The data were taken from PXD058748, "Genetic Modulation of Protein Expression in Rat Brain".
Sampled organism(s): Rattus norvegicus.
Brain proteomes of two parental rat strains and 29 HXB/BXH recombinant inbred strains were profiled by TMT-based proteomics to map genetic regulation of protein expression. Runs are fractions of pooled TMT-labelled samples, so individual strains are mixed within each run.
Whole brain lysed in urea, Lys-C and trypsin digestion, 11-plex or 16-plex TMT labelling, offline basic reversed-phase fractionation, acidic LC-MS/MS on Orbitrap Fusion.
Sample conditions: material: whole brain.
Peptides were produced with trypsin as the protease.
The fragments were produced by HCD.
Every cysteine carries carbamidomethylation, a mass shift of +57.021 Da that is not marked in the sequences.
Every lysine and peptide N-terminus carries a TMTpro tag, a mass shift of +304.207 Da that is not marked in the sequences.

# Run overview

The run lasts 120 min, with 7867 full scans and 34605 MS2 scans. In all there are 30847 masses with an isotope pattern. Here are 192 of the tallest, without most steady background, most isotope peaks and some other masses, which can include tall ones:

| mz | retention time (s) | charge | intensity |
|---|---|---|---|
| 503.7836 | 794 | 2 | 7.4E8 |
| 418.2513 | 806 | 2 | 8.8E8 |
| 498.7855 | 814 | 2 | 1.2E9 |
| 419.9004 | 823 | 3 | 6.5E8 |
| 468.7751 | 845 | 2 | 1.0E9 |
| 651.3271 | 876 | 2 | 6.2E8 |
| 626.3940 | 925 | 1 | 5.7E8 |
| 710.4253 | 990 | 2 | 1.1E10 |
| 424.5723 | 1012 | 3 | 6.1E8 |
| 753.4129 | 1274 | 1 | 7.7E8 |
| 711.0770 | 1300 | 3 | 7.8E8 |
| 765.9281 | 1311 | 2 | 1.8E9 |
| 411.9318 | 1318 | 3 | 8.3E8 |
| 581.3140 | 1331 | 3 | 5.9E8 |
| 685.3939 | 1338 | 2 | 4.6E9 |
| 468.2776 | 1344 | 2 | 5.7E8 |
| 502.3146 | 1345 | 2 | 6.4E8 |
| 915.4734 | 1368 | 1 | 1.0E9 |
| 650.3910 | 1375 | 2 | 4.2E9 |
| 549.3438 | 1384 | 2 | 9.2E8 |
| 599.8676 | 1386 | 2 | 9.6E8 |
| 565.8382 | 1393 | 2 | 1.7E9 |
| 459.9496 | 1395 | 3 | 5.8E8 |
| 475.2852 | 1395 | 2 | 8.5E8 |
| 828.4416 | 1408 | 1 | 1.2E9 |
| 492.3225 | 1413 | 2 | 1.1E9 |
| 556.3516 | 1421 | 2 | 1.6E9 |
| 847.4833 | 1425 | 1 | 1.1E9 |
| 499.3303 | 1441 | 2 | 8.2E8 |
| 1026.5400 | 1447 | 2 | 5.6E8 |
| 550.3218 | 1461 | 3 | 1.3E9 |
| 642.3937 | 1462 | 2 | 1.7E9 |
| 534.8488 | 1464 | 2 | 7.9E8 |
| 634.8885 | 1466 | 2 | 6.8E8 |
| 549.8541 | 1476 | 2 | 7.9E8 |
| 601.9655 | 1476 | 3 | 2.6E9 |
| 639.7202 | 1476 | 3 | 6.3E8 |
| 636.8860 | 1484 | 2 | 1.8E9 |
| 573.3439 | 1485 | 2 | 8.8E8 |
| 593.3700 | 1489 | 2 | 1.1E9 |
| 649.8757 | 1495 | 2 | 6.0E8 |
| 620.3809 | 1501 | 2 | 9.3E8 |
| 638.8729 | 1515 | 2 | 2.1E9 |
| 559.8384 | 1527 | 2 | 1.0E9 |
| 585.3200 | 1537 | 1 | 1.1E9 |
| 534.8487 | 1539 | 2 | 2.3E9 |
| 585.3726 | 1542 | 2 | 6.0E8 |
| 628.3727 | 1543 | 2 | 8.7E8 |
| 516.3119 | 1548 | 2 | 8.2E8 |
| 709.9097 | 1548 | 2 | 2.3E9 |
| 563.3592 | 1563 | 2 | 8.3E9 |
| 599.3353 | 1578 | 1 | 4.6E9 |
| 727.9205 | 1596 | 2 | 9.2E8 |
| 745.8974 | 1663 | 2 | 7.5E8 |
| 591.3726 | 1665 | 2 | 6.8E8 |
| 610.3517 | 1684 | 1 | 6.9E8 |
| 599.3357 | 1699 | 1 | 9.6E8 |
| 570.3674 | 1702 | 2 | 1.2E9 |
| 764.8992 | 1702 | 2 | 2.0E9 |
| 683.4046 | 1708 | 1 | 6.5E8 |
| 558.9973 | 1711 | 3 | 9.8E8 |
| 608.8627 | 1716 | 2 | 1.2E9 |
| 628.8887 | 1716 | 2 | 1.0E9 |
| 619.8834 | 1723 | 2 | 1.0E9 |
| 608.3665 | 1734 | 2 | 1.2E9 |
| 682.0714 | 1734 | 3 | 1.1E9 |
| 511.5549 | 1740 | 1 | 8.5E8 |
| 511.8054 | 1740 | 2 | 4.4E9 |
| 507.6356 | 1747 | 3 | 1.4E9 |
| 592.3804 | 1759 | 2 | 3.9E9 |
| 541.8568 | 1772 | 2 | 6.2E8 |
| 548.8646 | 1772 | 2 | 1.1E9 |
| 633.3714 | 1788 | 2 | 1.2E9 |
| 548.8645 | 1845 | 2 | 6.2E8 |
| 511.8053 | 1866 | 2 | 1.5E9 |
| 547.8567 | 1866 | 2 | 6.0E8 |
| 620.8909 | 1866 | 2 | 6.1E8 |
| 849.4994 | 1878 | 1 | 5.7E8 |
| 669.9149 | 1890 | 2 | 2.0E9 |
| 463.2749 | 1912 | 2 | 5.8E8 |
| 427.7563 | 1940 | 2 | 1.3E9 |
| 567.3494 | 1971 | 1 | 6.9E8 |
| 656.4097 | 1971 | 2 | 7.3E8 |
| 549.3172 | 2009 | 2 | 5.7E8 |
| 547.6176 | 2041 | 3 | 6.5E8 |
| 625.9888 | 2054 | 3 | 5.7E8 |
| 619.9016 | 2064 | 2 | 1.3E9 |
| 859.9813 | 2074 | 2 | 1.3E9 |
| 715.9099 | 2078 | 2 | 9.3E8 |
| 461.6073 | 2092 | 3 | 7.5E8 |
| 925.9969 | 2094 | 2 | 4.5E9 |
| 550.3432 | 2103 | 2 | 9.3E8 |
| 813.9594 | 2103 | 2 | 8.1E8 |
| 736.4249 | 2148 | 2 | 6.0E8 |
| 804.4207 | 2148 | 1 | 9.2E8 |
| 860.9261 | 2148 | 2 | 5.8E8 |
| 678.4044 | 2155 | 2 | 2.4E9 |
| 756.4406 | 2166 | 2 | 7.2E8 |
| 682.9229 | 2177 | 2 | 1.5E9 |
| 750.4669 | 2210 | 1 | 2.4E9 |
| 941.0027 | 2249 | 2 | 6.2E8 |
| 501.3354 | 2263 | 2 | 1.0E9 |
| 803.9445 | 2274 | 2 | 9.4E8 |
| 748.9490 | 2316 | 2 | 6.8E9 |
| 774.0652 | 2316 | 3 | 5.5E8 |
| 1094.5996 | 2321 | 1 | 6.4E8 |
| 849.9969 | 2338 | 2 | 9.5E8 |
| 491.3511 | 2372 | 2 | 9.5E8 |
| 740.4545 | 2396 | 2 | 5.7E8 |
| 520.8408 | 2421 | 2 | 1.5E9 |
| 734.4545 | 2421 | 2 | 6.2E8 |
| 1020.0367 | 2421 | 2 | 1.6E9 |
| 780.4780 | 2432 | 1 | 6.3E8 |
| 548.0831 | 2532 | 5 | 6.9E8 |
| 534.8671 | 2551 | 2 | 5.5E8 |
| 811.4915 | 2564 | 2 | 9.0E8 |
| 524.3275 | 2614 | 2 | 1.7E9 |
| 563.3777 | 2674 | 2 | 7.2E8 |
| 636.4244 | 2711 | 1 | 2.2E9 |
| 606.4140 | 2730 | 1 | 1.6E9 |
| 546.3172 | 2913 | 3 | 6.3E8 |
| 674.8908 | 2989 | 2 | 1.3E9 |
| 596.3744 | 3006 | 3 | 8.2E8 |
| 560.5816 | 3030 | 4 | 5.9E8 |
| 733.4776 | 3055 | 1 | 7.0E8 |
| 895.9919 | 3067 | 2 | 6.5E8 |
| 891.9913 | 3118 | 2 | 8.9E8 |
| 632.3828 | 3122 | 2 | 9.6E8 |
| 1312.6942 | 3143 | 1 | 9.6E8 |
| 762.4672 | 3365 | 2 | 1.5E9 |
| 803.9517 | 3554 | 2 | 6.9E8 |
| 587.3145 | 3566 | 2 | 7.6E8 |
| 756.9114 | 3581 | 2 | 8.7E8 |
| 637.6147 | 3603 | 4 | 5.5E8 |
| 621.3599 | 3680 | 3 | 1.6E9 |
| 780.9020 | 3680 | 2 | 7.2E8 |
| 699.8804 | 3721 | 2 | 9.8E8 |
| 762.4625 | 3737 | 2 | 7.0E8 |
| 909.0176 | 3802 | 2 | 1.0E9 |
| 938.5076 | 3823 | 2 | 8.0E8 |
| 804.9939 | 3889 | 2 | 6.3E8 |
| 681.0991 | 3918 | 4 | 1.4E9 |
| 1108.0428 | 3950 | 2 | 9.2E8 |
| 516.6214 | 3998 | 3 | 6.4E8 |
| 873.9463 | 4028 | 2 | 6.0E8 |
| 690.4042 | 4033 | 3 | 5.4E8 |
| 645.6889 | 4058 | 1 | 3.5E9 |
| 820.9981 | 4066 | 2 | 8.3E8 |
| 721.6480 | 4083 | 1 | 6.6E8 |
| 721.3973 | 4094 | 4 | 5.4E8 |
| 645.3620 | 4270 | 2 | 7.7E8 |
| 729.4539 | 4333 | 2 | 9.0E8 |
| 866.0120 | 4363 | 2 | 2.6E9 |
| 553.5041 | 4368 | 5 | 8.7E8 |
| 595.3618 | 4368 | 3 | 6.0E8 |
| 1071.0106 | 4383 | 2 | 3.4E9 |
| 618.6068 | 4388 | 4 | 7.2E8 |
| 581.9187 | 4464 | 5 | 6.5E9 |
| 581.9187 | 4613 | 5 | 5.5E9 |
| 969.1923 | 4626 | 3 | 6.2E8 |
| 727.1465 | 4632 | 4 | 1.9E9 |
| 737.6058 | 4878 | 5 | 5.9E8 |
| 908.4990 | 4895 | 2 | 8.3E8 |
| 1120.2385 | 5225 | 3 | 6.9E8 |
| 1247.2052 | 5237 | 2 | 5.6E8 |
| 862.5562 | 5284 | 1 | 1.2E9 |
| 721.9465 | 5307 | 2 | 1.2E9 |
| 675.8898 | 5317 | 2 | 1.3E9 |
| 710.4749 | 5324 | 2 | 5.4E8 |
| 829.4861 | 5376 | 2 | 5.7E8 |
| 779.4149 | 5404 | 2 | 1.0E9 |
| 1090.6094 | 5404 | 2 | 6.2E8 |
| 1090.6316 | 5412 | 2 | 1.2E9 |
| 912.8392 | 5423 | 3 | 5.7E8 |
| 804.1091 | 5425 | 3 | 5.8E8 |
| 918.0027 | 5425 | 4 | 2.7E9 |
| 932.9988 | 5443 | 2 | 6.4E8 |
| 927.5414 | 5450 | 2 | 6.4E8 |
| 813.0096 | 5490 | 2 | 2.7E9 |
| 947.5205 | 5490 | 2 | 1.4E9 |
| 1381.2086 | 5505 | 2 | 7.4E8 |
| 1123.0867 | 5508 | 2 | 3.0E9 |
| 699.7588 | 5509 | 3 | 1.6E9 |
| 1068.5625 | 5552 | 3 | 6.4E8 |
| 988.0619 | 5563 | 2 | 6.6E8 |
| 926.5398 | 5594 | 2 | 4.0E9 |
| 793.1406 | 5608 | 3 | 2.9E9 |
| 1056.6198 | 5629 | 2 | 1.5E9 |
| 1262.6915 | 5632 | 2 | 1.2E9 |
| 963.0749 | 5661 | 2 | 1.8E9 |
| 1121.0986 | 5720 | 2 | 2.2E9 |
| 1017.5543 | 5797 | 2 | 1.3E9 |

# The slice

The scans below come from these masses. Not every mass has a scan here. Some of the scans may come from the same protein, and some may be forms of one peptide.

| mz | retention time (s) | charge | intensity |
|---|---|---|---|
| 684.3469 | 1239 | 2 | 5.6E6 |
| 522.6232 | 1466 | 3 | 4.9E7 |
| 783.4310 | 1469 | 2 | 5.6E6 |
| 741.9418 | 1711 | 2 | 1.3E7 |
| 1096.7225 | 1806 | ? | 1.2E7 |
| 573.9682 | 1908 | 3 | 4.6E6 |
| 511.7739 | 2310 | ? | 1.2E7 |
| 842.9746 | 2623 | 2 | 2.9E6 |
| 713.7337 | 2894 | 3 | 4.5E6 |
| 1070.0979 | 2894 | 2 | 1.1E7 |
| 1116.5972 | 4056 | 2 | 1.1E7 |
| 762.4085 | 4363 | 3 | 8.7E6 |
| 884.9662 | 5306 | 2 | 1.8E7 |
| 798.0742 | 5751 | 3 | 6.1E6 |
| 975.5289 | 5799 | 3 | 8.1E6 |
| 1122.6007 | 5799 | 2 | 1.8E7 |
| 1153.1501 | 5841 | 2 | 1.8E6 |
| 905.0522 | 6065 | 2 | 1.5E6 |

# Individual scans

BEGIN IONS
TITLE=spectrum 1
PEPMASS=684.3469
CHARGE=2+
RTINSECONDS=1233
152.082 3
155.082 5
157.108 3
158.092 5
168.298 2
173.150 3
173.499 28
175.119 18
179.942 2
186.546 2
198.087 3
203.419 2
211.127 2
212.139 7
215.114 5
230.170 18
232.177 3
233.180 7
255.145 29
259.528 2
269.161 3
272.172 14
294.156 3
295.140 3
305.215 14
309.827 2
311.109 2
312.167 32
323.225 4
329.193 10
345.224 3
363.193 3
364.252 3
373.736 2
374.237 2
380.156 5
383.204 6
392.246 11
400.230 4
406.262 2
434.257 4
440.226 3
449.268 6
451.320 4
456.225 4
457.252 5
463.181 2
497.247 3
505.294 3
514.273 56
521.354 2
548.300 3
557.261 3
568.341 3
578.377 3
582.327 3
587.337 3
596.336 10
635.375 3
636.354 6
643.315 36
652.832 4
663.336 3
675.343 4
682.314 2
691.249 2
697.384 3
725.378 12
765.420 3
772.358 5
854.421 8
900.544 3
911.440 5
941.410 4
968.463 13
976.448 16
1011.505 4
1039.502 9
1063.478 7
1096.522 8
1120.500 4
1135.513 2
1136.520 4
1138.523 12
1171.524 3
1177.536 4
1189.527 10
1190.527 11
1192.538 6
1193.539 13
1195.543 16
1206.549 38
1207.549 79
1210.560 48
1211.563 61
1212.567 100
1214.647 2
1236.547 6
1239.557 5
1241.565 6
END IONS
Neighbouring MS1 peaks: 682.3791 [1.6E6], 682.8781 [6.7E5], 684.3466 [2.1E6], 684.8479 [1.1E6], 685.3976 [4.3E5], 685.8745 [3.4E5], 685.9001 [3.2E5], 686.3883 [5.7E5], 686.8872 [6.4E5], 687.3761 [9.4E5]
Best candidate: SGFEEGGAGPR
Reliability: near certain
Protein: GRB10 interacting GYF protein 1 (Gigyf1, A0ABK0LD97)
Assignments:
m/z 157.108: y1-H2O
m/z 158.092: y1-NH3
m/z 175.119: y1
m/z 255.145: y2-NH3
m/z 272.172: y2
m/z 305.215: whole tag
m/z 312.167: y3-NH3
m/z 329.193: y3
m/z 364.252: a1
m/z 383.204: y4-NH3
m/z 392.246: b1
m/z 400.230: y4
m/z 440.226: y5-NH3
m/z 449.268: b2
m/z 457.252: y5
m/z 463.181: int. GFEE
m/z 497.247: y6-NH3
m/z 514.273: y6
m/z 568.341: a3
m/z 596.336: b3
m/z 643.315: y7
m/z 675.343: parent-H2O++
m/z 697.384: a4
m/z 725.378: b4
m/z 772.358: y8
m/z 854.421: b5
m/z 911.440: b6
m/z 968.463: b7
m/z 976.448: y10
m/z 1011.505: a8
m/z 1039.502: b8
m/z 1096.522: b9

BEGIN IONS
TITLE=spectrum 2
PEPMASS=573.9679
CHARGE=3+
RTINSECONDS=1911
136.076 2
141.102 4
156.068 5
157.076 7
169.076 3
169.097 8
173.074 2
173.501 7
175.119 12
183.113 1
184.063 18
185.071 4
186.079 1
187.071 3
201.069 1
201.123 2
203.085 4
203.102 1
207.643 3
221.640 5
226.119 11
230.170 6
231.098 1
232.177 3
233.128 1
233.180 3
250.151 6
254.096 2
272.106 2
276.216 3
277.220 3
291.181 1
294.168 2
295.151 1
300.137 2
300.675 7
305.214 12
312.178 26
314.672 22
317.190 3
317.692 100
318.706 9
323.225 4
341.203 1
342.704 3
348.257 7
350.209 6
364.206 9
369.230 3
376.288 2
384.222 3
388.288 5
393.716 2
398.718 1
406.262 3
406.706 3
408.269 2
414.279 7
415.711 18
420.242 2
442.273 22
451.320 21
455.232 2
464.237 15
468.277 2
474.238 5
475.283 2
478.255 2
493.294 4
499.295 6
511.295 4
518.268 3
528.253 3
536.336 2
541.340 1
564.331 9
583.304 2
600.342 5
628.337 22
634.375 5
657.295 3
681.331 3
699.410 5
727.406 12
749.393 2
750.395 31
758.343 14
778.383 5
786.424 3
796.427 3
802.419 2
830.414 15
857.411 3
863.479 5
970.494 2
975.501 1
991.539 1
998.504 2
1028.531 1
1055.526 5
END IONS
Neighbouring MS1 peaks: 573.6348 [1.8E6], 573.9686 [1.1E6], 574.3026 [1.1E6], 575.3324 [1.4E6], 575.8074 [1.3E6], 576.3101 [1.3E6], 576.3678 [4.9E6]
Best candidate: TSAADLVTETDHR
Reliability: near certain
Protein: Inositol monophosphatase 2 (Impa2, Q8CIN7)
Assignments:
m/z 175.119: y1
m/z 294.168: y2-H2O
m/z 295.151: y2-NH3
m/z 305.214: whole tag
m/z 312.178: y2
m/z 406.262: b1
m/z 475.283: b2-H2O
m/z 493.294: b2
m/z 528.253: y4
m/z 536.336: a3
m/z 564.331: b3
m/z 657.295: y5
m/z 750.395: b5
m/z 758.343: y6
m/z 857.411: y7
m/z 863.479: b6
m/z 970.494: y8

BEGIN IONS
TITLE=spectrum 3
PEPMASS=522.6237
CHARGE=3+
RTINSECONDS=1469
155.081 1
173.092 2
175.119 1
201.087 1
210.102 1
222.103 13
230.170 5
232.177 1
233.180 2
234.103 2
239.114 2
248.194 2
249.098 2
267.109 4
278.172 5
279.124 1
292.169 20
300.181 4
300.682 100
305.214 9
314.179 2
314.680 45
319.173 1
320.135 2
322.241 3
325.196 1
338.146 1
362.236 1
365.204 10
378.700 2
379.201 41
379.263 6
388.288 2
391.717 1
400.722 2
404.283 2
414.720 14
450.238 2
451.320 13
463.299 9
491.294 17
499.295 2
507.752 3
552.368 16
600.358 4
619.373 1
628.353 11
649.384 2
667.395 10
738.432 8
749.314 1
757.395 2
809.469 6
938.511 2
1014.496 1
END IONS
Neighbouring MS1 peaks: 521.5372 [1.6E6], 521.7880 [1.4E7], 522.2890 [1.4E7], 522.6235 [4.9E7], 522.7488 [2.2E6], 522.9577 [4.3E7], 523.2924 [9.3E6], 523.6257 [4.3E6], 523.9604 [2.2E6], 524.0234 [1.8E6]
Best candidate: WHEAADTK
Reliability: near certain
Protein: Dihydropyrimidinase-related protein 1 (Crmp1, Q62950)
Assignments:
m/z 173.092: int. EA-CO
m/z 201.087: int. EA
m/z 239.114: int. HE-CO
m/z 249.098: int. HE-H2O
m/z 267.109: int. HE
m/z 305.214: whole tag
m/z 314.680: b2++
m/z 320.135: int. HEA-H2O
m/z 325.196: y3-H2O++
m/z 338.146: int. HEA
m/z 379.201: b3++
m/z 414.720: b4++
m/z 450.238: b5++
m/z 451.320: y1
m/z 463.299: a1
m/z 491.294: b1
m/z 507.752: b6++
m/z 552.368: y2
m/z 600.358: a2
m/z 628.353: b2
m/z 649.384: y3-H2O
m/z 667.395: y3
m/z 738.432: y4
m/z 757.395: b3
m/z 809.469: y5
m/z 938.511: y6
m/z 1014.496: b6

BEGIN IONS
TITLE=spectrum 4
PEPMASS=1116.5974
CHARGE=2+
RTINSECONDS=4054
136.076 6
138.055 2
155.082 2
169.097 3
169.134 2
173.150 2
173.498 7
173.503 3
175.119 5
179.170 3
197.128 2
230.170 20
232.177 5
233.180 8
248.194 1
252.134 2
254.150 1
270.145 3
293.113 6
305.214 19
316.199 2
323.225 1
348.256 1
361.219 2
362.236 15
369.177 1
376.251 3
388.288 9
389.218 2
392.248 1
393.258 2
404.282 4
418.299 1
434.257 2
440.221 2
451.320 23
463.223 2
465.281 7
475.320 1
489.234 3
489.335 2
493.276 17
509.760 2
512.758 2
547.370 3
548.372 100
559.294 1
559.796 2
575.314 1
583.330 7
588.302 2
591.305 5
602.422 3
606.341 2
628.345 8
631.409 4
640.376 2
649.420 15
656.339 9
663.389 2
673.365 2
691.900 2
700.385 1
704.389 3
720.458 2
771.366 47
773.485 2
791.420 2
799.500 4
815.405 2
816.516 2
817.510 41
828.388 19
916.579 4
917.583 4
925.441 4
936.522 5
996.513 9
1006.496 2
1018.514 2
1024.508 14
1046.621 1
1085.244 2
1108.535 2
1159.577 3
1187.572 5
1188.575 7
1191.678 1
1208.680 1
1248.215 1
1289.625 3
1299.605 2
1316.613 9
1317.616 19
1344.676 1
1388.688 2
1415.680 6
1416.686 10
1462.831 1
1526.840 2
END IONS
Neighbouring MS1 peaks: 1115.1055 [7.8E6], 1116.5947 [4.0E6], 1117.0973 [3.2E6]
Best candidate: GMYDGPVYEVPATPK
Reliability: near certain
Protein: Dihydropyrimidinase-related protein 1 (Crmp1, Q62950)
Assignments:
m/z 136.076: immonium Y
m/z 155.082: int. GP
m/z 169.097: int. PA
m/z 169.134: int. PV-CO
m/z 197.128: int. PV
m/z 252.134: int. PAT-H2O
m/z 254.150: int. GPV
m/z 270.145: int. PAT
m/z 293.113: int. YE
m/z 305.214: whole tag
m/z 362.236: b1
m/z 369.177: int. DGPV
m/z 451.320: y1
m/z 465.281: a2
m/z 489.234: int. PVYE
m/z 493.276: b2
m/z 548.372: y2
m/z 588.302: int. PVYEV
m/z 628.345: a3
m/z 631.409: y3-H2O
m/z 649.420: y3
m/z 656.339: b3
m/z 720.458: y4
m/z 771.366: b4
m/z 799.500: y5-H2O
m/z 817.510: y5
m/z 828.388: b5
m/z 916.579: y6
m/z 917.583: y6 13C
m/z 925.441: b6
m/z 996.513: a7
m/z 1006.496: b7-H2O
m/z 1024.508: b7
m/z 1159.577: a8
m/z 1187.572: b8
m/z 1188.575: b8 13C
m/z 1208.680: y8
m/z 1316.613: b9
m/z 1415.680: b10
m/z 1416.686: b10 13C

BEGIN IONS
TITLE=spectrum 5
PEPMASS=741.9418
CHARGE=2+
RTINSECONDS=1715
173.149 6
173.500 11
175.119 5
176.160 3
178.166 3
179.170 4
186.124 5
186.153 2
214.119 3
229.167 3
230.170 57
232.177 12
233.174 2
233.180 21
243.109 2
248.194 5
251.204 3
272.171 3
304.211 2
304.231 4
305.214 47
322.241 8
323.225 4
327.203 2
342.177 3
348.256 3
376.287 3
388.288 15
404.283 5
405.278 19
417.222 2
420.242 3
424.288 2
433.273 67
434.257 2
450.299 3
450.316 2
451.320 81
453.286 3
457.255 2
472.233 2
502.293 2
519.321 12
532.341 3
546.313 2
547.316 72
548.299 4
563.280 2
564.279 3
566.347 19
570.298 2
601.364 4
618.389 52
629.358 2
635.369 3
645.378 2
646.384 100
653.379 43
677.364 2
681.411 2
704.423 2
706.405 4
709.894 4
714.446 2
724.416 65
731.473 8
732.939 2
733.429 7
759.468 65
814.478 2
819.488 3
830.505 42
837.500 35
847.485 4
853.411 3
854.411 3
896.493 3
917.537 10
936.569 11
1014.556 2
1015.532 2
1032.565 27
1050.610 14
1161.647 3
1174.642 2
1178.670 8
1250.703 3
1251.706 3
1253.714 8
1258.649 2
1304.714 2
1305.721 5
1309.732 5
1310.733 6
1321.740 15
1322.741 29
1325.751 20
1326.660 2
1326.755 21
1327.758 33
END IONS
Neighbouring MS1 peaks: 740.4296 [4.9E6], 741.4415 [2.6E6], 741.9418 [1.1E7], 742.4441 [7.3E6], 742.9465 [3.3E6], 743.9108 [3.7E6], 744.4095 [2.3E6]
Best candidate: QNVIASDK
Reliability: near certain
Protein: Zinc transporter ZIP9 (Slc39a9, Q3KR82)
Assignments:
m/z 186.124: int. NV-CO
m/z 214.119: int. NV
m/z 305.214: whole tag
m/z 327.203: int. NVI
m/z 405.278: a1
m/z 433.273: b1
m/z 451.320: y1
m/z 519.321: a2
m/z 547.316: b2
m/z 566.347: y2
m/z 618.389: a3
m/z 629.358: b3-NH3
m/z 635.369: y3-H2O
m/z 646.384: b3
m/z 653.379: y3
m/z 706.405: y4-H2O
m/z 724.416: y4
m/z 731.473: a4
m/z 732.939: parent-H2O++
m/z 733.429: parent-NH3++
m/z 759.468: b4
m/z 819.488: y5-H2O
m/z 830.505: b5
m/z 837.500: y5
m/z 917.537: b6
m/z 936.569: y6
m/z 1014.556: b7-H2O
m/z 1015.532: b7-NH3
m/z 1032.565: b7
m/z 1050.610: y7

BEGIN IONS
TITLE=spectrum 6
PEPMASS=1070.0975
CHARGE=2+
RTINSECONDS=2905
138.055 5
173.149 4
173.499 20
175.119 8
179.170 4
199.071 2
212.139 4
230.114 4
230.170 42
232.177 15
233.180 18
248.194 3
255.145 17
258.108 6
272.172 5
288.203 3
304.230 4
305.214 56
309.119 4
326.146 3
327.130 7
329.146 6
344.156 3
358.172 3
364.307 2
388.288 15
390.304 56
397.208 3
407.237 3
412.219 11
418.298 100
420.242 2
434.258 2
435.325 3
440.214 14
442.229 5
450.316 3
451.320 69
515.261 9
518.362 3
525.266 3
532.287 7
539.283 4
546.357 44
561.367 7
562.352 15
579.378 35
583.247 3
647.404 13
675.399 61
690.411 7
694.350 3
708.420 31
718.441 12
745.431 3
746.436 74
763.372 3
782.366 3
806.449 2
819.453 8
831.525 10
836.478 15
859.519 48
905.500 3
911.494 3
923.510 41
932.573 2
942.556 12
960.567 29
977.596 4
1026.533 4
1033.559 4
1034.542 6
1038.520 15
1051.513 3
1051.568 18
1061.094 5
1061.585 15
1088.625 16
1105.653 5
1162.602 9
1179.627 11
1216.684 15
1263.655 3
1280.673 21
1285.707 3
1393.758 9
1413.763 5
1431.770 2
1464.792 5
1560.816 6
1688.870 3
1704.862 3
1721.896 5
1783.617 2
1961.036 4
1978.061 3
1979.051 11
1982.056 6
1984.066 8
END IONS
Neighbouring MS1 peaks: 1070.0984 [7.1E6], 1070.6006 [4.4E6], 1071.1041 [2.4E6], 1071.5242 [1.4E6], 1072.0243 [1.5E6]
Best candidate: IQEALTQQSQEQK
Reliability: near certain
Protein: Coiled-coil domain-containing protein 91 (Ccdc91, Q6AY97)
Assignments:
m/z 230.114: int. TQ
m/z 258.108: int. QE
m/z 305.214: whole tag
m/z 326.146: int. QQS-H2O
m/z 329.146: int. QEA
m/z 344.156: int. QQS
m/z 358.172: int. TQQ
m/z 390.304: a1
m/z 418.298: b1
m/z 442.229: int. QEAL
m/z 451.320: y1
m/z 518.362: a2
m/z 546.357: b2
m/z 561.367: y2-H2O
m/z 562.352: y2-NH3
m/z 579.378: y2
m/z 647.404: a3
m/z 675.399: b3
m/z 690.411: y3-H2O
m/z 708.420: y3
m/z 718.441: a4
m/z 746.436: b4
m/z 819.453: y4-NH3
m/z 831.525: a5
m/z 836.478: y4
m/z 859.519: b5
m/z 905.500: y5-H2O
m/z 923.510: y5
m/z 932.573: a6
m/z 942.556: b6-H2O
m/z 960.567: b6
m/z 1033.559: y6-H2O
m/z 1034.542: y6-NH3
m/z 1051.568: y6
m/z 1061.094: parent-H2O++
m/z 1061.585: parent-NH3++
m/z 1088.625: b7
m/z 1162.602: y7-NH3
m/z 1179.627: y7
m/z 1216.684: b8
m/z 1263.655: y8-NH3
m/z 1280.673: y8
m/z 1285.707: b9-H2O
m/z 1393.758: y9
m/z 1413.763: b10-H2O
m/z 1431.770: b10
m/z 1464.792: y10
m/z 1560.816: b11
m/z 1688.870: b12
m/z 1704.862: y12-NH3
m/z 1721.896: y12

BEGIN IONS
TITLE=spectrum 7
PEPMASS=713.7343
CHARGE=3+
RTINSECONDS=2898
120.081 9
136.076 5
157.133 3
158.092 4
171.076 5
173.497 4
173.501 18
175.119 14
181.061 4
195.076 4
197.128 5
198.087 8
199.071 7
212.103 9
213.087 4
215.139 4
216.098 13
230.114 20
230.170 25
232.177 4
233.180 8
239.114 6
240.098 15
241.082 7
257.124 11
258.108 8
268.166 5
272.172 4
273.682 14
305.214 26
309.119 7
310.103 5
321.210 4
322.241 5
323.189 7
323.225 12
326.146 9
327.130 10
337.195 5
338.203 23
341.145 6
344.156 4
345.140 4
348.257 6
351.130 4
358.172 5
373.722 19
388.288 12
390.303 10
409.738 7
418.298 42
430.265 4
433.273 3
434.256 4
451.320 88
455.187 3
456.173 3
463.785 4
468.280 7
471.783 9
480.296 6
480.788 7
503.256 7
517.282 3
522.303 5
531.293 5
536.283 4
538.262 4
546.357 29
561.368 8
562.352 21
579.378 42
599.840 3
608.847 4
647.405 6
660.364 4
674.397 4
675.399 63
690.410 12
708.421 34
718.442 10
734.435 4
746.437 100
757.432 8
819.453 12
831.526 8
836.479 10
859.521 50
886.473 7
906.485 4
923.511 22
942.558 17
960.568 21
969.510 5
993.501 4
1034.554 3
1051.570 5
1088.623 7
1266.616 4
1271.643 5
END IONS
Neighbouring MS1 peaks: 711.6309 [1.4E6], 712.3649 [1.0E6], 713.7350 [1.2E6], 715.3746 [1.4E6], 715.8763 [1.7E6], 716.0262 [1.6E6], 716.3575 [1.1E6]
Same neutral mass as scan 6, in a different charge state and at about the same time. Recurring here: scan 6's b6, b7, y1, y2, y3, y4, y5 and y6.
Best candidate: IQEALTQQSQEQK
Reliability: near certain
Protein: Coiled-coil domain-containing protein 91 (Ccdc91, Q6AY97)
Assignments:
m/z 197.128: int. LT-H2O
m/z 198.087: int. QS-H2O
m/z 212.103: int. TQ-H2O
m/z 215.139: int. LT
m/z 216.098: int. QS
m/z 230.114: int. TQ
m/z 240.098: int. QE-H2O
m/z 257.124: int. QQ
m/z 258.108: int. QE
m/z 305.214: whole tag
m/z 326.146: int. QQS-H2O
m/z 327.130: int. SQE-H2O
m/z 344.156: int. QQS
m/z 345.140: int. SQE
m/z 358.172: int. TQQ
m/z 390.303: a1
m/z 409.738: y4-H2O++
m/z 418.298: b1
m/z 451.320: y1
m/z 517.282: y6-H2O++
m/z 546.357: b2
m/z 561.368: y2-H2O
m/z 562.352: y2-NH3
m/z 579.378: y2
m/z 647.405: a3
m/z 675.399: b3
m/z 690.410: y3-H2O
m/z 708.421: y3
m/z 718.442: a4
m/z 746.437: b4
m/z 819.453: y4-NH3
m/z 831.526: a5
m/z 836.479: y4
m/z 859.521: b5
m/z 906.485: y5-NH3
m/z 923.511: y5
m/z 942.558: b6-H2O
m/z 960.568: b6
m/z 1051.570: y6
m/z 1088.623: b7

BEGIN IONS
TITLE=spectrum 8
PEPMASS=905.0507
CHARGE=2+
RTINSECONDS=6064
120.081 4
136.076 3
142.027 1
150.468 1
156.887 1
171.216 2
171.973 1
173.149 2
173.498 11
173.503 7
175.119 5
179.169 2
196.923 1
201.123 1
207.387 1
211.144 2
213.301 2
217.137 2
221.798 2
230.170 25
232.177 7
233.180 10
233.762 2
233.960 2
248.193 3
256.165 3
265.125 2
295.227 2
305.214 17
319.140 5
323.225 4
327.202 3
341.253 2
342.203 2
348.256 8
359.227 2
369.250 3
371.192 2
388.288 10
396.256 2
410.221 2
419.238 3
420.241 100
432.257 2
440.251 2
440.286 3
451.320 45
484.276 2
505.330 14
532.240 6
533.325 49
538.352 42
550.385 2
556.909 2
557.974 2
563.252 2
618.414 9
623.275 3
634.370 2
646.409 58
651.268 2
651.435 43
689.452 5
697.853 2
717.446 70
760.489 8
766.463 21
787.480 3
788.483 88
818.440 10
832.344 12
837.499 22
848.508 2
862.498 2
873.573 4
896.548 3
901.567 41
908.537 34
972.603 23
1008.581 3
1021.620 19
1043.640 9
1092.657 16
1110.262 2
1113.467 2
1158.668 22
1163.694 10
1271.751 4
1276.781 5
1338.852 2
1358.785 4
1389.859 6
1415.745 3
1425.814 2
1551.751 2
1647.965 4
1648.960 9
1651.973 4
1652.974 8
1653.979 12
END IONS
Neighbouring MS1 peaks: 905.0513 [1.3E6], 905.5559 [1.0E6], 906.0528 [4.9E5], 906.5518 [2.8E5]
Best candidate: DILAAIAADLSK
Reliability: near certain
Protein: Aldehyde dehydrogenase family 3 member A2 (Aldh3a2, P30839)
Assignments:
m/z 201.123: int. LS
m/z 256.165: int. LAA
m/z 305.214: whole tag
m/z 327.202: int. AAIA
m/z 369.250: int. ILAA
m/z 371.192: int. IAAD
m/z 420.241: b1
m/z 451.320: y1
m/z 505.330: a2
m/z 533.325: b2
m/z 538.352: y2
m/z 618.414: a3
m/z 646.409: b3
m/z 651.435: y3
m/z 689.452: a4
m/z 717.446: b4
m/z 760.489: a5
m/z 766.463: y4
m/z 788.483: b5
m/z 837.499: y5
m/z 873.573: a6
m/z 901.567: b6
m/z 908.537: y6
m/z 972.603: b7
m/z 1021.620: y7
m/z 1043.640: b8
m/z 1092.657: y8
m/z 1158.668: b9
m/z 1163.694: y9
m/z 1271.751: b10
m/z 1276.781: y10
m/z 1358.785: b11
m/z 1389.859: y11

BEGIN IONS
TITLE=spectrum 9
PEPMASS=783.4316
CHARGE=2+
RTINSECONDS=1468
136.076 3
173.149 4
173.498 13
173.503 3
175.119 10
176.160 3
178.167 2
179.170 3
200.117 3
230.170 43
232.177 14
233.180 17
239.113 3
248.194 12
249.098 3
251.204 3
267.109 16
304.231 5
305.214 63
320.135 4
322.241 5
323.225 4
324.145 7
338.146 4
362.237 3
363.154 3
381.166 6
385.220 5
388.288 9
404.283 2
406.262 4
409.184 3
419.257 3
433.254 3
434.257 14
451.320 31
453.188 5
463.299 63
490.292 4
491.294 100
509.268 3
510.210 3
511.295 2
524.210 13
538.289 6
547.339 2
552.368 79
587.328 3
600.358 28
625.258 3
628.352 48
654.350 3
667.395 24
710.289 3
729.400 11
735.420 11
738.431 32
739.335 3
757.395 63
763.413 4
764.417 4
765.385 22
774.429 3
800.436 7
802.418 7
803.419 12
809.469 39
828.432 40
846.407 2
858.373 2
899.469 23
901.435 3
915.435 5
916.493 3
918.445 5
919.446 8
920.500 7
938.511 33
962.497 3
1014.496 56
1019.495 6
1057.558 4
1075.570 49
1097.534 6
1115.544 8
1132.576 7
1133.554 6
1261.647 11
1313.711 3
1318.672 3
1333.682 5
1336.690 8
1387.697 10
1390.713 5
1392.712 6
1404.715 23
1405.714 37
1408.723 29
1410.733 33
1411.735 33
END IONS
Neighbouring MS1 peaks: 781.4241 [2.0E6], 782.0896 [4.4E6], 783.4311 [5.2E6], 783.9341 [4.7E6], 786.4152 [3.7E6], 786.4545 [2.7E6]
Same neutral mass as scan 3, in a different charge state and at about the same time. Shared peaks include scan 3's b3, b6, y1, y2, y3, y4, y5 and y6.
Best candidate: WHEAADTK
Reliability: near certain
Protein: Dihydropyrimidinase-related protein 1 (Crmp1, Q62950)
Assignments:
m/z 239.113: int. HE-CO
m/z 249.098: int. HE-H2O
m/z 267.109: int. HE
m/z 305.214: whole tag
m/z 320.135: int. HEA-H2O
m/z 338.146: int. HEA
m/z 409.184: int. HEAA
m/z 451.320: y1
m/z 463.299: a1
m/z 491.294: b1
m/z 538.289: y7++
m/z 552.368: y2
m/z 600.358: a2
m/z 628.352: b2
m/z 667.395: y3
m/z 729.400: a3
m/z 738.431: y4
m/z 757.395: b3
m/z 774.429: parent-H2O++
m/z 800.436: a4
m/z 809.469: y5
m/z 828.432: b4
m/z 899.469: b5
m/z 920.500: y6-H2O
m/z 938.511: y6
m/z 1014.496: b6
m/z 1057.558: y7-H2O
m/z 1075.570: y7
m/z 1097.534: b7-H2O
m/z 1115.544: b7

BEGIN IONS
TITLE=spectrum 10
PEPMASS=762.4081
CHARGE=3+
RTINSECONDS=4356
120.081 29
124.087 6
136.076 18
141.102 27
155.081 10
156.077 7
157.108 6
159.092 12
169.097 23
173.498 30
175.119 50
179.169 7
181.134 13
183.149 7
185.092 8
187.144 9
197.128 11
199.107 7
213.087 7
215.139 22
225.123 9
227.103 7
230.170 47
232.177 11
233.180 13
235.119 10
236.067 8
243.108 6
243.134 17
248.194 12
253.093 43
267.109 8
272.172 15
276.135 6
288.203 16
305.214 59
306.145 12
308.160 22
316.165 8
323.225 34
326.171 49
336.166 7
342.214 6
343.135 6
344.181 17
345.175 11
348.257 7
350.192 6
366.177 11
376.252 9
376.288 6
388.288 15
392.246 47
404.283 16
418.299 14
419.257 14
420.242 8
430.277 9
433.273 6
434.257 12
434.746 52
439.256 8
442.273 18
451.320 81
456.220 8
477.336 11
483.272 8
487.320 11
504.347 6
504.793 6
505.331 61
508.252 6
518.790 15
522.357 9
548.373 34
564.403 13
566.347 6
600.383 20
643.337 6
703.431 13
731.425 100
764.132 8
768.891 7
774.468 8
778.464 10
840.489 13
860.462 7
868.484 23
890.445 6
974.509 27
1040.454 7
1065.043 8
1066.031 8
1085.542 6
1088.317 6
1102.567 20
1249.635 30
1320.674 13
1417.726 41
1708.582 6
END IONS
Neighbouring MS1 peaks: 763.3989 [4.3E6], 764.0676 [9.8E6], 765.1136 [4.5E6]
Best candidate: SLPEHPAFQNEMGIAALR
Reliability: near certain
Protein: TBC1 domain family member 9 (Tbc1d9, D3ZXE3)
Assignments:
m/z 120.081: immonium F
m/z 157.108: y1-H2O
m/z 175.119: y1
m/z 288.203: y2
m/z 305.214: whole tag
m/z 316.165: int. PAF
m/z 342.214: y3-NH3
m/z 392.246: b1
m/z 430.277: y4
m/z 434.746: b5++
m/z 477.336: a2
m/z 483.272: b6++
m/z 487.320: b2-H2O
m/z 505.331: b2
m/z 518.790: b7++
m/z 600.383: y6
m/z 703.431: a4
m/z 731.425: b4
m/z 768.891: b11-H2O++
m/z 840.489: a5
m/z 860.462: y8
m/z 868.484: b5
m/z 974.509: y9
m/z 1085.542: y10-NH3
m/z 1102.567: y10
m/z 1249.635: y11
m/z 1320.674: y12
m/z 1417.726: y13

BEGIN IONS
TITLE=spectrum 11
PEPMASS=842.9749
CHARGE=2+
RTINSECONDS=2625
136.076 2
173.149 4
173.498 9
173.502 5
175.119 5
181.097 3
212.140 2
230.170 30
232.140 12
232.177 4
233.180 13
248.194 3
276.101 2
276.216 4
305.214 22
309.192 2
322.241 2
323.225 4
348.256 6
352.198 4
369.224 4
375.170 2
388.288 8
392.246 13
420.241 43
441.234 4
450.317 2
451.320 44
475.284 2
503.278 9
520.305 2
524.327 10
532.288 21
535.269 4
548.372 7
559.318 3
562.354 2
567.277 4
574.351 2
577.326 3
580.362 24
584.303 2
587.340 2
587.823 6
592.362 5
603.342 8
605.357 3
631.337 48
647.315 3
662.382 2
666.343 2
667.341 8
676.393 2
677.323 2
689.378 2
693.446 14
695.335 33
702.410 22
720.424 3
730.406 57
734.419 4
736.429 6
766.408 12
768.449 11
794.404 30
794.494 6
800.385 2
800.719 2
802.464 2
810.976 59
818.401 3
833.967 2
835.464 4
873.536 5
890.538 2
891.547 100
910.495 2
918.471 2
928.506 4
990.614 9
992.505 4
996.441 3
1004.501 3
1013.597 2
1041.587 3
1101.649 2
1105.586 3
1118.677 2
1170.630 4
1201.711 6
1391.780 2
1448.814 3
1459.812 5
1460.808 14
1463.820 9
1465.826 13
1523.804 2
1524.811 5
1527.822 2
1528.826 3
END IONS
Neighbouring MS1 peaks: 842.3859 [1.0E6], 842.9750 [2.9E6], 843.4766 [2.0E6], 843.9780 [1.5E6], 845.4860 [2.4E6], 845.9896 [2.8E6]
Best candidate: DM[Oxidation]QVPTIEK
Reliability: near certain
Protein: Protein piccolo (Pclo, Q9JKS6)
Assignments:
m/z 305.214: whole tag
m/z 375.170: int. M[Oxidation]QV
m/z 392.246: a1
m/z 420.241: b1
m/z 441.234: int. PTIE
m/z 451.320: y1
m/z 503.278: b2-CH4SO
m/z 562.354: y2-H2O
m/z 567.277: b2
m/z 580.362: y2
m/z 631.337: b3-CH4SO
m/z 667.341: a3
m/z 677.323: b3-H2O
m/z 693.446: y3
m/z 695.335: b3
m/z 730.406: b4-CH4SO
m/z 766.408: a4
m/z 794.404: b4
m/z 794.494: y4
m/z 810.976: parent-CH4SO++
m/z 833.967: parent-H2O++
m/z 873.536: y5-H2O
m/z 891.547: y5
m/z 928.506: b6-CH4SO
m/z 990.614: y6
m/z 992.505: b6
m/z 1041.587: b7-CH4SO
m/z 1101.649: y7-NH3
m/z 1105.586: b7
m/z 1118.677: y7
m/z 1170.630: b8-CH4SO
m/z 1201.711: y8-CH4SO

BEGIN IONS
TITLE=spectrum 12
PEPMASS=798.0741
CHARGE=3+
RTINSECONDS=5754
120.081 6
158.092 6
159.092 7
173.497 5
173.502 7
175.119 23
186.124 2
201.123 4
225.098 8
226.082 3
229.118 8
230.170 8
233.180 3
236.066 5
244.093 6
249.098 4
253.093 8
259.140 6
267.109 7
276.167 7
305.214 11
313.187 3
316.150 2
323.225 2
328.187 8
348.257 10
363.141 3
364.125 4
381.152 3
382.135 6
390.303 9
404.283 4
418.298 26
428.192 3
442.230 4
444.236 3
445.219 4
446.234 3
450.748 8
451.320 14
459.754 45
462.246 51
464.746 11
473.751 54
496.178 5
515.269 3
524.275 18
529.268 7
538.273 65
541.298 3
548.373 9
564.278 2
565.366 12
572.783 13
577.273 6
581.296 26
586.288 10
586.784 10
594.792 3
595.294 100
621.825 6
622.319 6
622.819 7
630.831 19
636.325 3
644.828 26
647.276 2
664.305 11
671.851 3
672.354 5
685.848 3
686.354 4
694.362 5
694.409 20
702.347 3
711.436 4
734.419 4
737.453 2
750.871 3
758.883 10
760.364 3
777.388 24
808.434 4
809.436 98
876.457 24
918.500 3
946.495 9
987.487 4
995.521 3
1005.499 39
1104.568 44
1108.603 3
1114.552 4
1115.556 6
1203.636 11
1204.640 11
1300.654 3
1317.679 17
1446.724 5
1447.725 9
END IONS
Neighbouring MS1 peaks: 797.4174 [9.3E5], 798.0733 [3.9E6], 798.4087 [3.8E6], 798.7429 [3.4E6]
Best candidate: IFEDHENVVEVLSDWTR
Reliability: near certain
Protein: Amyloid beta A4 precursor protein-binding family B member 1-interacting protein (Apbb1ip, A0ABK0L790)
Assignments:
m/z 120.081: immonium F
m/z 158.092: y1-NH3
m/z 159.092: immonium W
m/z 175.119: y1
m/z 201.123: int. LS
m/z 225.098: int. DH-CO
m/z 226.082: int. EN-H2O
m/z 229.118: int. VE
m/z 244.093: int. EN
m/z 249.098: int. HE-H2O
m/z 253.093: int. DH
m/z 259.140: y2-NH3
m/z 267.109: int. HE
m/z 276.167: y2
m/z 305.214: whole tag
m/z 313.187: int. NVV
m/z 316.150: int. LSD
m/z 328.187: int. VVE
m/z 363.141: int. HEN-H2O
m/z 364.125: int. EDH-H2O
m/z 381.152: int. HEN
m/z 382.135: int. EDH
m/z 390.303: a1
m/z 418.298: b1
m/z 442.230: int. ENVV
m/z 444.236: y3-H2O
m/z 445.219: y3-NH3
m/z 462.246: y3
m/z 464.746: b5-H2O++
m/z 473.751: b5++
m/z 496.178: int. DHEN
m/z 529.268: b6-H2O++
m/z 538.273: b6++
m/z 565.366: b2
m/z 577.273: y4
m/z 586.288: b7-H2O++
m/z 586.784: b7-NH3++
m/z 595.294: b7++
m/z 644.828: b8++
m/z 647.276: y5-NH3
m/z 664.305: y5
m/z 685.848: b9-NH3++
m/z 686.354: b9-NH3++ 13C
m/z 694.362: b9++
m/z 694.409: b3
m/z 758.883: b10++
m/z 760.364: y6-NH3
m/z 777.388: y6
m/z 809.436: b4
m/z 876.457: y7
m/z 918.500: a5
m/z 946.495: b5
m/z 987.487: y8-H2O
m/z 1005.499: y8
m/z 1104.568: y9
m/z 1203.636: y10
m/z 1204.640: y10 13C
m/z 1300.654: y11-NH3
m/z 1317.679: y11
m/z 1446.724: y12

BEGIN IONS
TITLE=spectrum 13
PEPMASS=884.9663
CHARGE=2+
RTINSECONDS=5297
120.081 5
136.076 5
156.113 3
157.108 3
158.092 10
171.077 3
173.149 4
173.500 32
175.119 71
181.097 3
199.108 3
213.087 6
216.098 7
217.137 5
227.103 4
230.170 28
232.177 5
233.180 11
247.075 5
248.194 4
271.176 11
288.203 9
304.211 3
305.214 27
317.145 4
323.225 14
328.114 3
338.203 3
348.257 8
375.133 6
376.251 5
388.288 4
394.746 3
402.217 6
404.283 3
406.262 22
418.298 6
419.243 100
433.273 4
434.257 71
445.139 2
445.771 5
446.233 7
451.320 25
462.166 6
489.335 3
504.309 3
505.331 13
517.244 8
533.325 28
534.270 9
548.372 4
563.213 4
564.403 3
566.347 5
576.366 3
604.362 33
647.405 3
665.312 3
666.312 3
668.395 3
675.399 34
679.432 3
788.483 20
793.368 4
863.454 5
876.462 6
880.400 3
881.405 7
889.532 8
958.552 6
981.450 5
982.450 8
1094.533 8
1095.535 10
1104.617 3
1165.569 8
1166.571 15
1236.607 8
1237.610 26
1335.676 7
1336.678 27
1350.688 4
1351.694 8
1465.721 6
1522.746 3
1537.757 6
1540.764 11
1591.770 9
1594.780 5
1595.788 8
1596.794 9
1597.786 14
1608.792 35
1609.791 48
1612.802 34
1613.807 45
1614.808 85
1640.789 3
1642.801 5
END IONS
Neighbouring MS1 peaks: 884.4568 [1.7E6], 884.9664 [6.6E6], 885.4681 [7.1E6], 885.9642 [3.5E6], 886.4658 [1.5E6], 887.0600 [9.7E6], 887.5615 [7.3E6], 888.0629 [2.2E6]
Best candidate: EVAALTSQMDMLR
Reliability: near certain
Protein: CAP-Gly domain-containing linker protein 2 (Clip2, O55156)
Assignments:
m/z 157.108: y1-H2O
m/z 158.092: y1-NH3
m/z 175.119: y1
m/z 216.098: int. SQ
m/z 247.075: int. MD
m/z 271.176: y2-NH3
m/z 288.203: y2
m/z 305.214: whole tag
m/z 317.145: int. TSQ
m/z 375.133: int. QMD
m/z 402.217: y3-NH3
m/z 406.262: a1
m/z 419.243: y3
m/z 434.257: b1
m/z 462.166: int. SQMD
m/z 505.331: a2
m/z 517.244: y4-NH3
m/z 533.325: b2
m/z 534.270: y4
m/z 576.366: a3
m/z 604.362: b3
m/z 647.405: a4
m/z 665.312: y5
m/z 675.399: b4
m/z 788.483: b5
m/z 793.368: y6
m/z 880.400: y7
m/z 889.532: b6
m/z 958.552: b7-H2O
m/z 981.450: y8
m/z 1094.533: y9
m/z 1095.535: y9 13C
m/z 1104.617: b8
m/z 1165.569: y10
m/z 1236.607: y11
m/z 1335.676: y12
m/z 1350.688: b10

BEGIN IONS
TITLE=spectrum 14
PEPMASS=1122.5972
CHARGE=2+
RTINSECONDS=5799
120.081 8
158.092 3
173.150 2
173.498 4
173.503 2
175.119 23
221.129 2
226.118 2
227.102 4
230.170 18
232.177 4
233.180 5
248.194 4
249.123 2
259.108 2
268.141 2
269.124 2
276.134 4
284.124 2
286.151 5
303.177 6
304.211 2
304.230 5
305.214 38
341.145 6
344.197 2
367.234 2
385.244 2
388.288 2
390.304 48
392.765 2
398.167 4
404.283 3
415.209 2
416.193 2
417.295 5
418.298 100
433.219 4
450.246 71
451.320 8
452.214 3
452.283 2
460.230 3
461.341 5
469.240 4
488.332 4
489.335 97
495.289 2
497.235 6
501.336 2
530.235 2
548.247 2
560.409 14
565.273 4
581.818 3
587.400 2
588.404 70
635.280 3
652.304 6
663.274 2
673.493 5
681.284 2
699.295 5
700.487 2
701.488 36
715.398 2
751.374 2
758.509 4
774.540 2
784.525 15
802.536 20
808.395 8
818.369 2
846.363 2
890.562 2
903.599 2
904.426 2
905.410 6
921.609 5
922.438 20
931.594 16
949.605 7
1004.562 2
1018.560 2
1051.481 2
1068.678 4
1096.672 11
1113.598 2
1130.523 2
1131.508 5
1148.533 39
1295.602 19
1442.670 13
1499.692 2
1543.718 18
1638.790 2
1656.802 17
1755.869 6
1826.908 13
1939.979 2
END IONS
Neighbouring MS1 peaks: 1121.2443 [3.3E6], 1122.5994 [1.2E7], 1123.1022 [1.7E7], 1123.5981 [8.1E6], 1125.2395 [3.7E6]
Best candidate: IAVLTFFPENGVSDFQR
Reliability: near certain
Protein: Threonine synthase-like 1 (Thnsl1, E9PTK4)
Assignments:
m/z 120.081: immonium F
m/z 158.092: y1-NH3
m/z 175.119: y1
m/z 221.129: int. TF-CO
m/z 227.102: int. PE
m/z 249.123: int. TF
m/z 276.134: int. FQ
m/z 286.151: y2-NH3
m/z 303.177: y2
m/z 305.214: whole tag
m/z 341.145: int. PEN
m/z 385.244: int. AVLT
m/z 390.304: a1
m/z 398.167: int. PENG
m/z 418.298: b1
m/z 433.219: y3-NH3
m/z 450.246: y3
m/z 461.341: a2
m/z 489.335: b2
m/z 497.235: int. PENGV
m/z 548.247: y4-NH3
m/z 560.409: a3
m/z 565.273: y4
m/z 588.404: b3
m/z 635.280: y5-NH3
m/z 652.304: y5
m/z 673.493: a4
m/z 701.488: b4
m/z 751.374: y6
m/z 774.540: a5
m/z 784.525: b5-H2O
m/z 802.536: b5
m/z 808.395: y7
m/z 904.426: y8-H2O
m/z 905.410: y8-NH3
m/z 921.609: a6
m/z 922.438: y8
m/z 931.594: b6-H2O
m/z 949.605: b6
m/z 1051.481: y9
m/z 1068.678: a7
m/z 1096.672: b7
m/z 1113.598: parent-H2O++
m/z 1130.523: y10-H2O
m/z 1131.508: y10-NH3
m/z 1148.533: y10
m/z 1295.602: y11
m/z 1442.670: y12
m/z 1543.718: y13
m/z 1638.790: y14-H2O
m/z 1656.802: y14
m/z 1755.869: y15
m/z 1826.908: y16

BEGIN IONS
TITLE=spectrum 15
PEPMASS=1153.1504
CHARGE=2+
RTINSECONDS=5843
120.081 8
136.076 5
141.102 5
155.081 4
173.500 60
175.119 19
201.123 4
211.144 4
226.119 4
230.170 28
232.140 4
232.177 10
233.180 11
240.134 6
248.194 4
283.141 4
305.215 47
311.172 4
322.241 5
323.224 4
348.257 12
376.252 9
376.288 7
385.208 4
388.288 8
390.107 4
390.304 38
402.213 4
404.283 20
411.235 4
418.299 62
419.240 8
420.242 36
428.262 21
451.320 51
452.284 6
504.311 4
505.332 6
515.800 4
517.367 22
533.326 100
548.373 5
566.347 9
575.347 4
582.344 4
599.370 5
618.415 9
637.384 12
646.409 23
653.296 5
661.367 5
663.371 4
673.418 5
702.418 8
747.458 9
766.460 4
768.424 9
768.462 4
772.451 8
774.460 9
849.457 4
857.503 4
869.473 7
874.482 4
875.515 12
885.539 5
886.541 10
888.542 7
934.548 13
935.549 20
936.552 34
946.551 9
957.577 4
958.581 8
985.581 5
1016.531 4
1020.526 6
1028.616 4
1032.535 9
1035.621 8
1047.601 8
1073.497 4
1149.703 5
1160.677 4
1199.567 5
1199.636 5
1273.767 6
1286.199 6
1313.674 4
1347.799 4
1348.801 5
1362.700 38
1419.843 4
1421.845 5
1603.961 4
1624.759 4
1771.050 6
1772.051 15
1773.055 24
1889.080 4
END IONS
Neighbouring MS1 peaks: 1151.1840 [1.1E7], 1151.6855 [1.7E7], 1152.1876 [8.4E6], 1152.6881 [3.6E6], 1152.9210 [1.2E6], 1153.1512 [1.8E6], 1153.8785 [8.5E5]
Best candidate: DLITQATLLYTMADK
Reliability: near certain
Protein: RNA polymerase-associated protein CTR9 homolog (Ctr9, G3V897)
Assignments:
m/z 136.076: immonium Y
m/z 305.215: whole tag
m/z 420.242: b1
m/z 451.320: y1
m/z 505.332: a2
m/z 533.326: b2
m/z 566.347: y2
m/z 618.415: a3
m/z 637.384: y3
m/z 646.409: b3
m/z 747.458: b4
m/z 768.424: y4
m/z 857.503: b5-H2O
m/z 869.473: y5
m/z 875.515: b5
m/z 946.551: b6
m/z 1032.535: y6
m/z 1047.601: b7
m/z 1160.677: b8
m/z 1273.767: b9

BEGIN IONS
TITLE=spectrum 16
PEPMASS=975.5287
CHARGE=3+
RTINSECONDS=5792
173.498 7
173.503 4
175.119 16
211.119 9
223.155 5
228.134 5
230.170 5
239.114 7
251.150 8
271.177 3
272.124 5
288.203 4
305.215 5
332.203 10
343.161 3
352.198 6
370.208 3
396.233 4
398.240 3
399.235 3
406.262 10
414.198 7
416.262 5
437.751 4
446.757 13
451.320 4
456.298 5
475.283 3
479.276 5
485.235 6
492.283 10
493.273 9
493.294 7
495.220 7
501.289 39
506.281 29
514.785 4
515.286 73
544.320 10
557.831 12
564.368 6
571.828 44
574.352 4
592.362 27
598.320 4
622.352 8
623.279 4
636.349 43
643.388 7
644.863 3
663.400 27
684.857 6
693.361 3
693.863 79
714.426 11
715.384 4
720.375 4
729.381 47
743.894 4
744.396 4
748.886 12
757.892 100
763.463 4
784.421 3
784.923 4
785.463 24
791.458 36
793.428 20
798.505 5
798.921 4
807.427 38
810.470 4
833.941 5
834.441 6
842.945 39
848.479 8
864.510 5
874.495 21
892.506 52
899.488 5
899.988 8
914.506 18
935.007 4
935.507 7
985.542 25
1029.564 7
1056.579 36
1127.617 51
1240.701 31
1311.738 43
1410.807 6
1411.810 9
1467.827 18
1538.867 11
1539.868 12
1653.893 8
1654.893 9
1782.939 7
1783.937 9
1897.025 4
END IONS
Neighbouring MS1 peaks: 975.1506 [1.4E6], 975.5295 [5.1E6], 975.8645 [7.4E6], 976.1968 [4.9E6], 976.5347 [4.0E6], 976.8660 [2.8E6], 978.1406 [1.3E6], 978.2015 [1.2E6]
Best candidate: TSVAQTHLEDAGVAIAAAEAAVQQLR
Reliability: near certain
Protein: Protein piccolo (Pclo, Q9JKS6)
Assignments:
m/z 175.119: y1
m/z 211.119: int. TH-CO
m/z 223.155: int. HL-CO
m/z 228.134: int. VQ
m/z 239.114: int. TH
m/z 251.150: int. HL
m/z 271.177: y2-NH3
m/z 272.124: int. AAE
m/z 288.203: y2
m/z 305.215: whole tag
m/z 343.161: int. DAGV
m/z 352.198: int. THL
m/z 370.208: int. QQL
m/z 399.235: y3-NH3
m/z 406.262: b1
m/z 416.262: y3
m/z 475.283: b2-H2O
m/z 493.273: y9++
m/z 493.294: b2
m/z 495.220: int. HLED
m/z 506.281: b7-H2O++
m/z 515.286: b7++
m/z 544.320: y4
m/z 564.368: a3
m/z 571.828: b8++
m/z 574.352: b3-H2O
m/z 592.362: b3
m/z 636.349: b9++
m/z 643.388: y5
m/z 663.400: b4
m/z 684.857: b10-H2O++
m/z 693.863: b10++
m/z 714.426: y6
m/z 720.375: b11-H2O++
m/z 729.381: b11++
m/z 748.886: b12-H2O++
m/z 757.892: b12++
m/z 763.463: a5
m/z 785.463: y7
m/z 791.458: b5
m/z 807.427: b13++
m/z 833.941: b14-H2O++
m/z 834.441: b14-H2O++ 13C
m/z 842.945: b14++
m/z 864.510: a6
m/z 874.495: b6-H2O
m/z 892.506: b6
m/z 899.488: b15++
m/z 899.988: b15++ 13C
m/z 914.506: y8
m/z 935.007: b16++
m/z 935.507: b16++ 13C
m/z 985.542: y9
m/z 1029.564: b7
m/z 1056.579: y10
m/z 1127.617: y11
m/z 1240.701: y12
m/z 1311.738: y13
m/z 1410.807: y14
m/z 1411.810: y14 13C
m/z 1467.827: y15
m/z 1538.867: y16
m/z 1539.868: y16 13C
m/z 1653.893: y17
m/z 1654.893: y17 13C
m/z 1782.939: y18
m/z 1783.937: y18 13C

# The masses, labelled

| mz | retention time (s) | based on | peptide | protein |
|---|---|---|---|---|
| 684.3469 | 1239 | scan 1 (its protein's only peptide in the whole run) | SGFEEGGAGPR | Gigyf1 (rests on one peptide) |
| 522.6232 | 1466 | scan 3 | WHEAADTK | Crmp1 |
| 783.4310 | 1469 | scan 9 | WHEAADTK | Crmp1 |
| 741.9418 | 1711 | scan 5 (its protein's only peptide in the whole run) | QNVIASDK | Slc39a9 (rests on one peptide) |
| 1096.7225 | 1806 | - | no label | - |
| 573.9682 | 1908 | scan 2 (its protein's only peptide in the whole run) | TSAADLVTETDHR | Impa2 (rests on one peptide) |
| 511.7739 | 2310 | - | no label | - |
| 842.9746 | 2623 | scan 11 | DM[Oxidation]QVPTIEK | Pclo |
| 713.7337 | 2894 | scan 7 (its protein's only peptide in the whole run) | IQEALTQQSQEQK | Ccdc91 (rests on one peptide) |
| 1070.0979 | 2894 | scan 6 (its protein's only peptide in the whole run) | IQEALTQQSQEQK | Ccdc91 (rests on one peptide) |
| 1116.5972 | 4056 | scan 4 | GMYDGPVYEVPATPK | Crmp1 |
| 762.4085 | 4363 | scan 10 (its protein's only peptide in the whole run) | SLPEHPAFQNEMGIAALR | Tbc1d9 (rests on one peptide) |
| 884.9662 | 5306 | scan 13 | EVAALTSQMDMLR | Clip2 |
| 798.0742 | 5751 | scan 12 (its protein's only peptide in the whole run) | IFEDHENVVEVLSDWTR | Apbb1ip (rests on one peptide) |
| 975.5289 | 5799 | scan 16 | TSVAQTHLEDAGVAIAAAEAAVQQLR | Pclo |
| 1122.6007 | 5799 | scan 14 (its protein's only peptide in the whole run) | IAVLTFFPENGVSDFQR | Thnsl1 (rests on one peptide) |
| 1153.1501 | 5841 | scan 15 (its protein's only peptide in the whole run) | DLITQATLLYTMADK | Ctr9 (rests on one peptide) |
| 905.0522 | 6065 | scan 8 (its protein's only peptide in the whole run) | DILAAIAADLSK | Aldh3a2 (rests on one peptide) |

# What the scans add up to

- Scans 3, 4 and 9: 2 peptides of Dihydropyrimidinase-related protein 1 (Crmp1, Q62950). These scans cover residues 123-130 and 497-511 of its 572 residues.
- Scans 11 and 16: 2 peptides of Protein piccolo (Pclo, Q9JKS6). These scans cover residues 4811-4819 and 4847-4872 of its 5085 residues.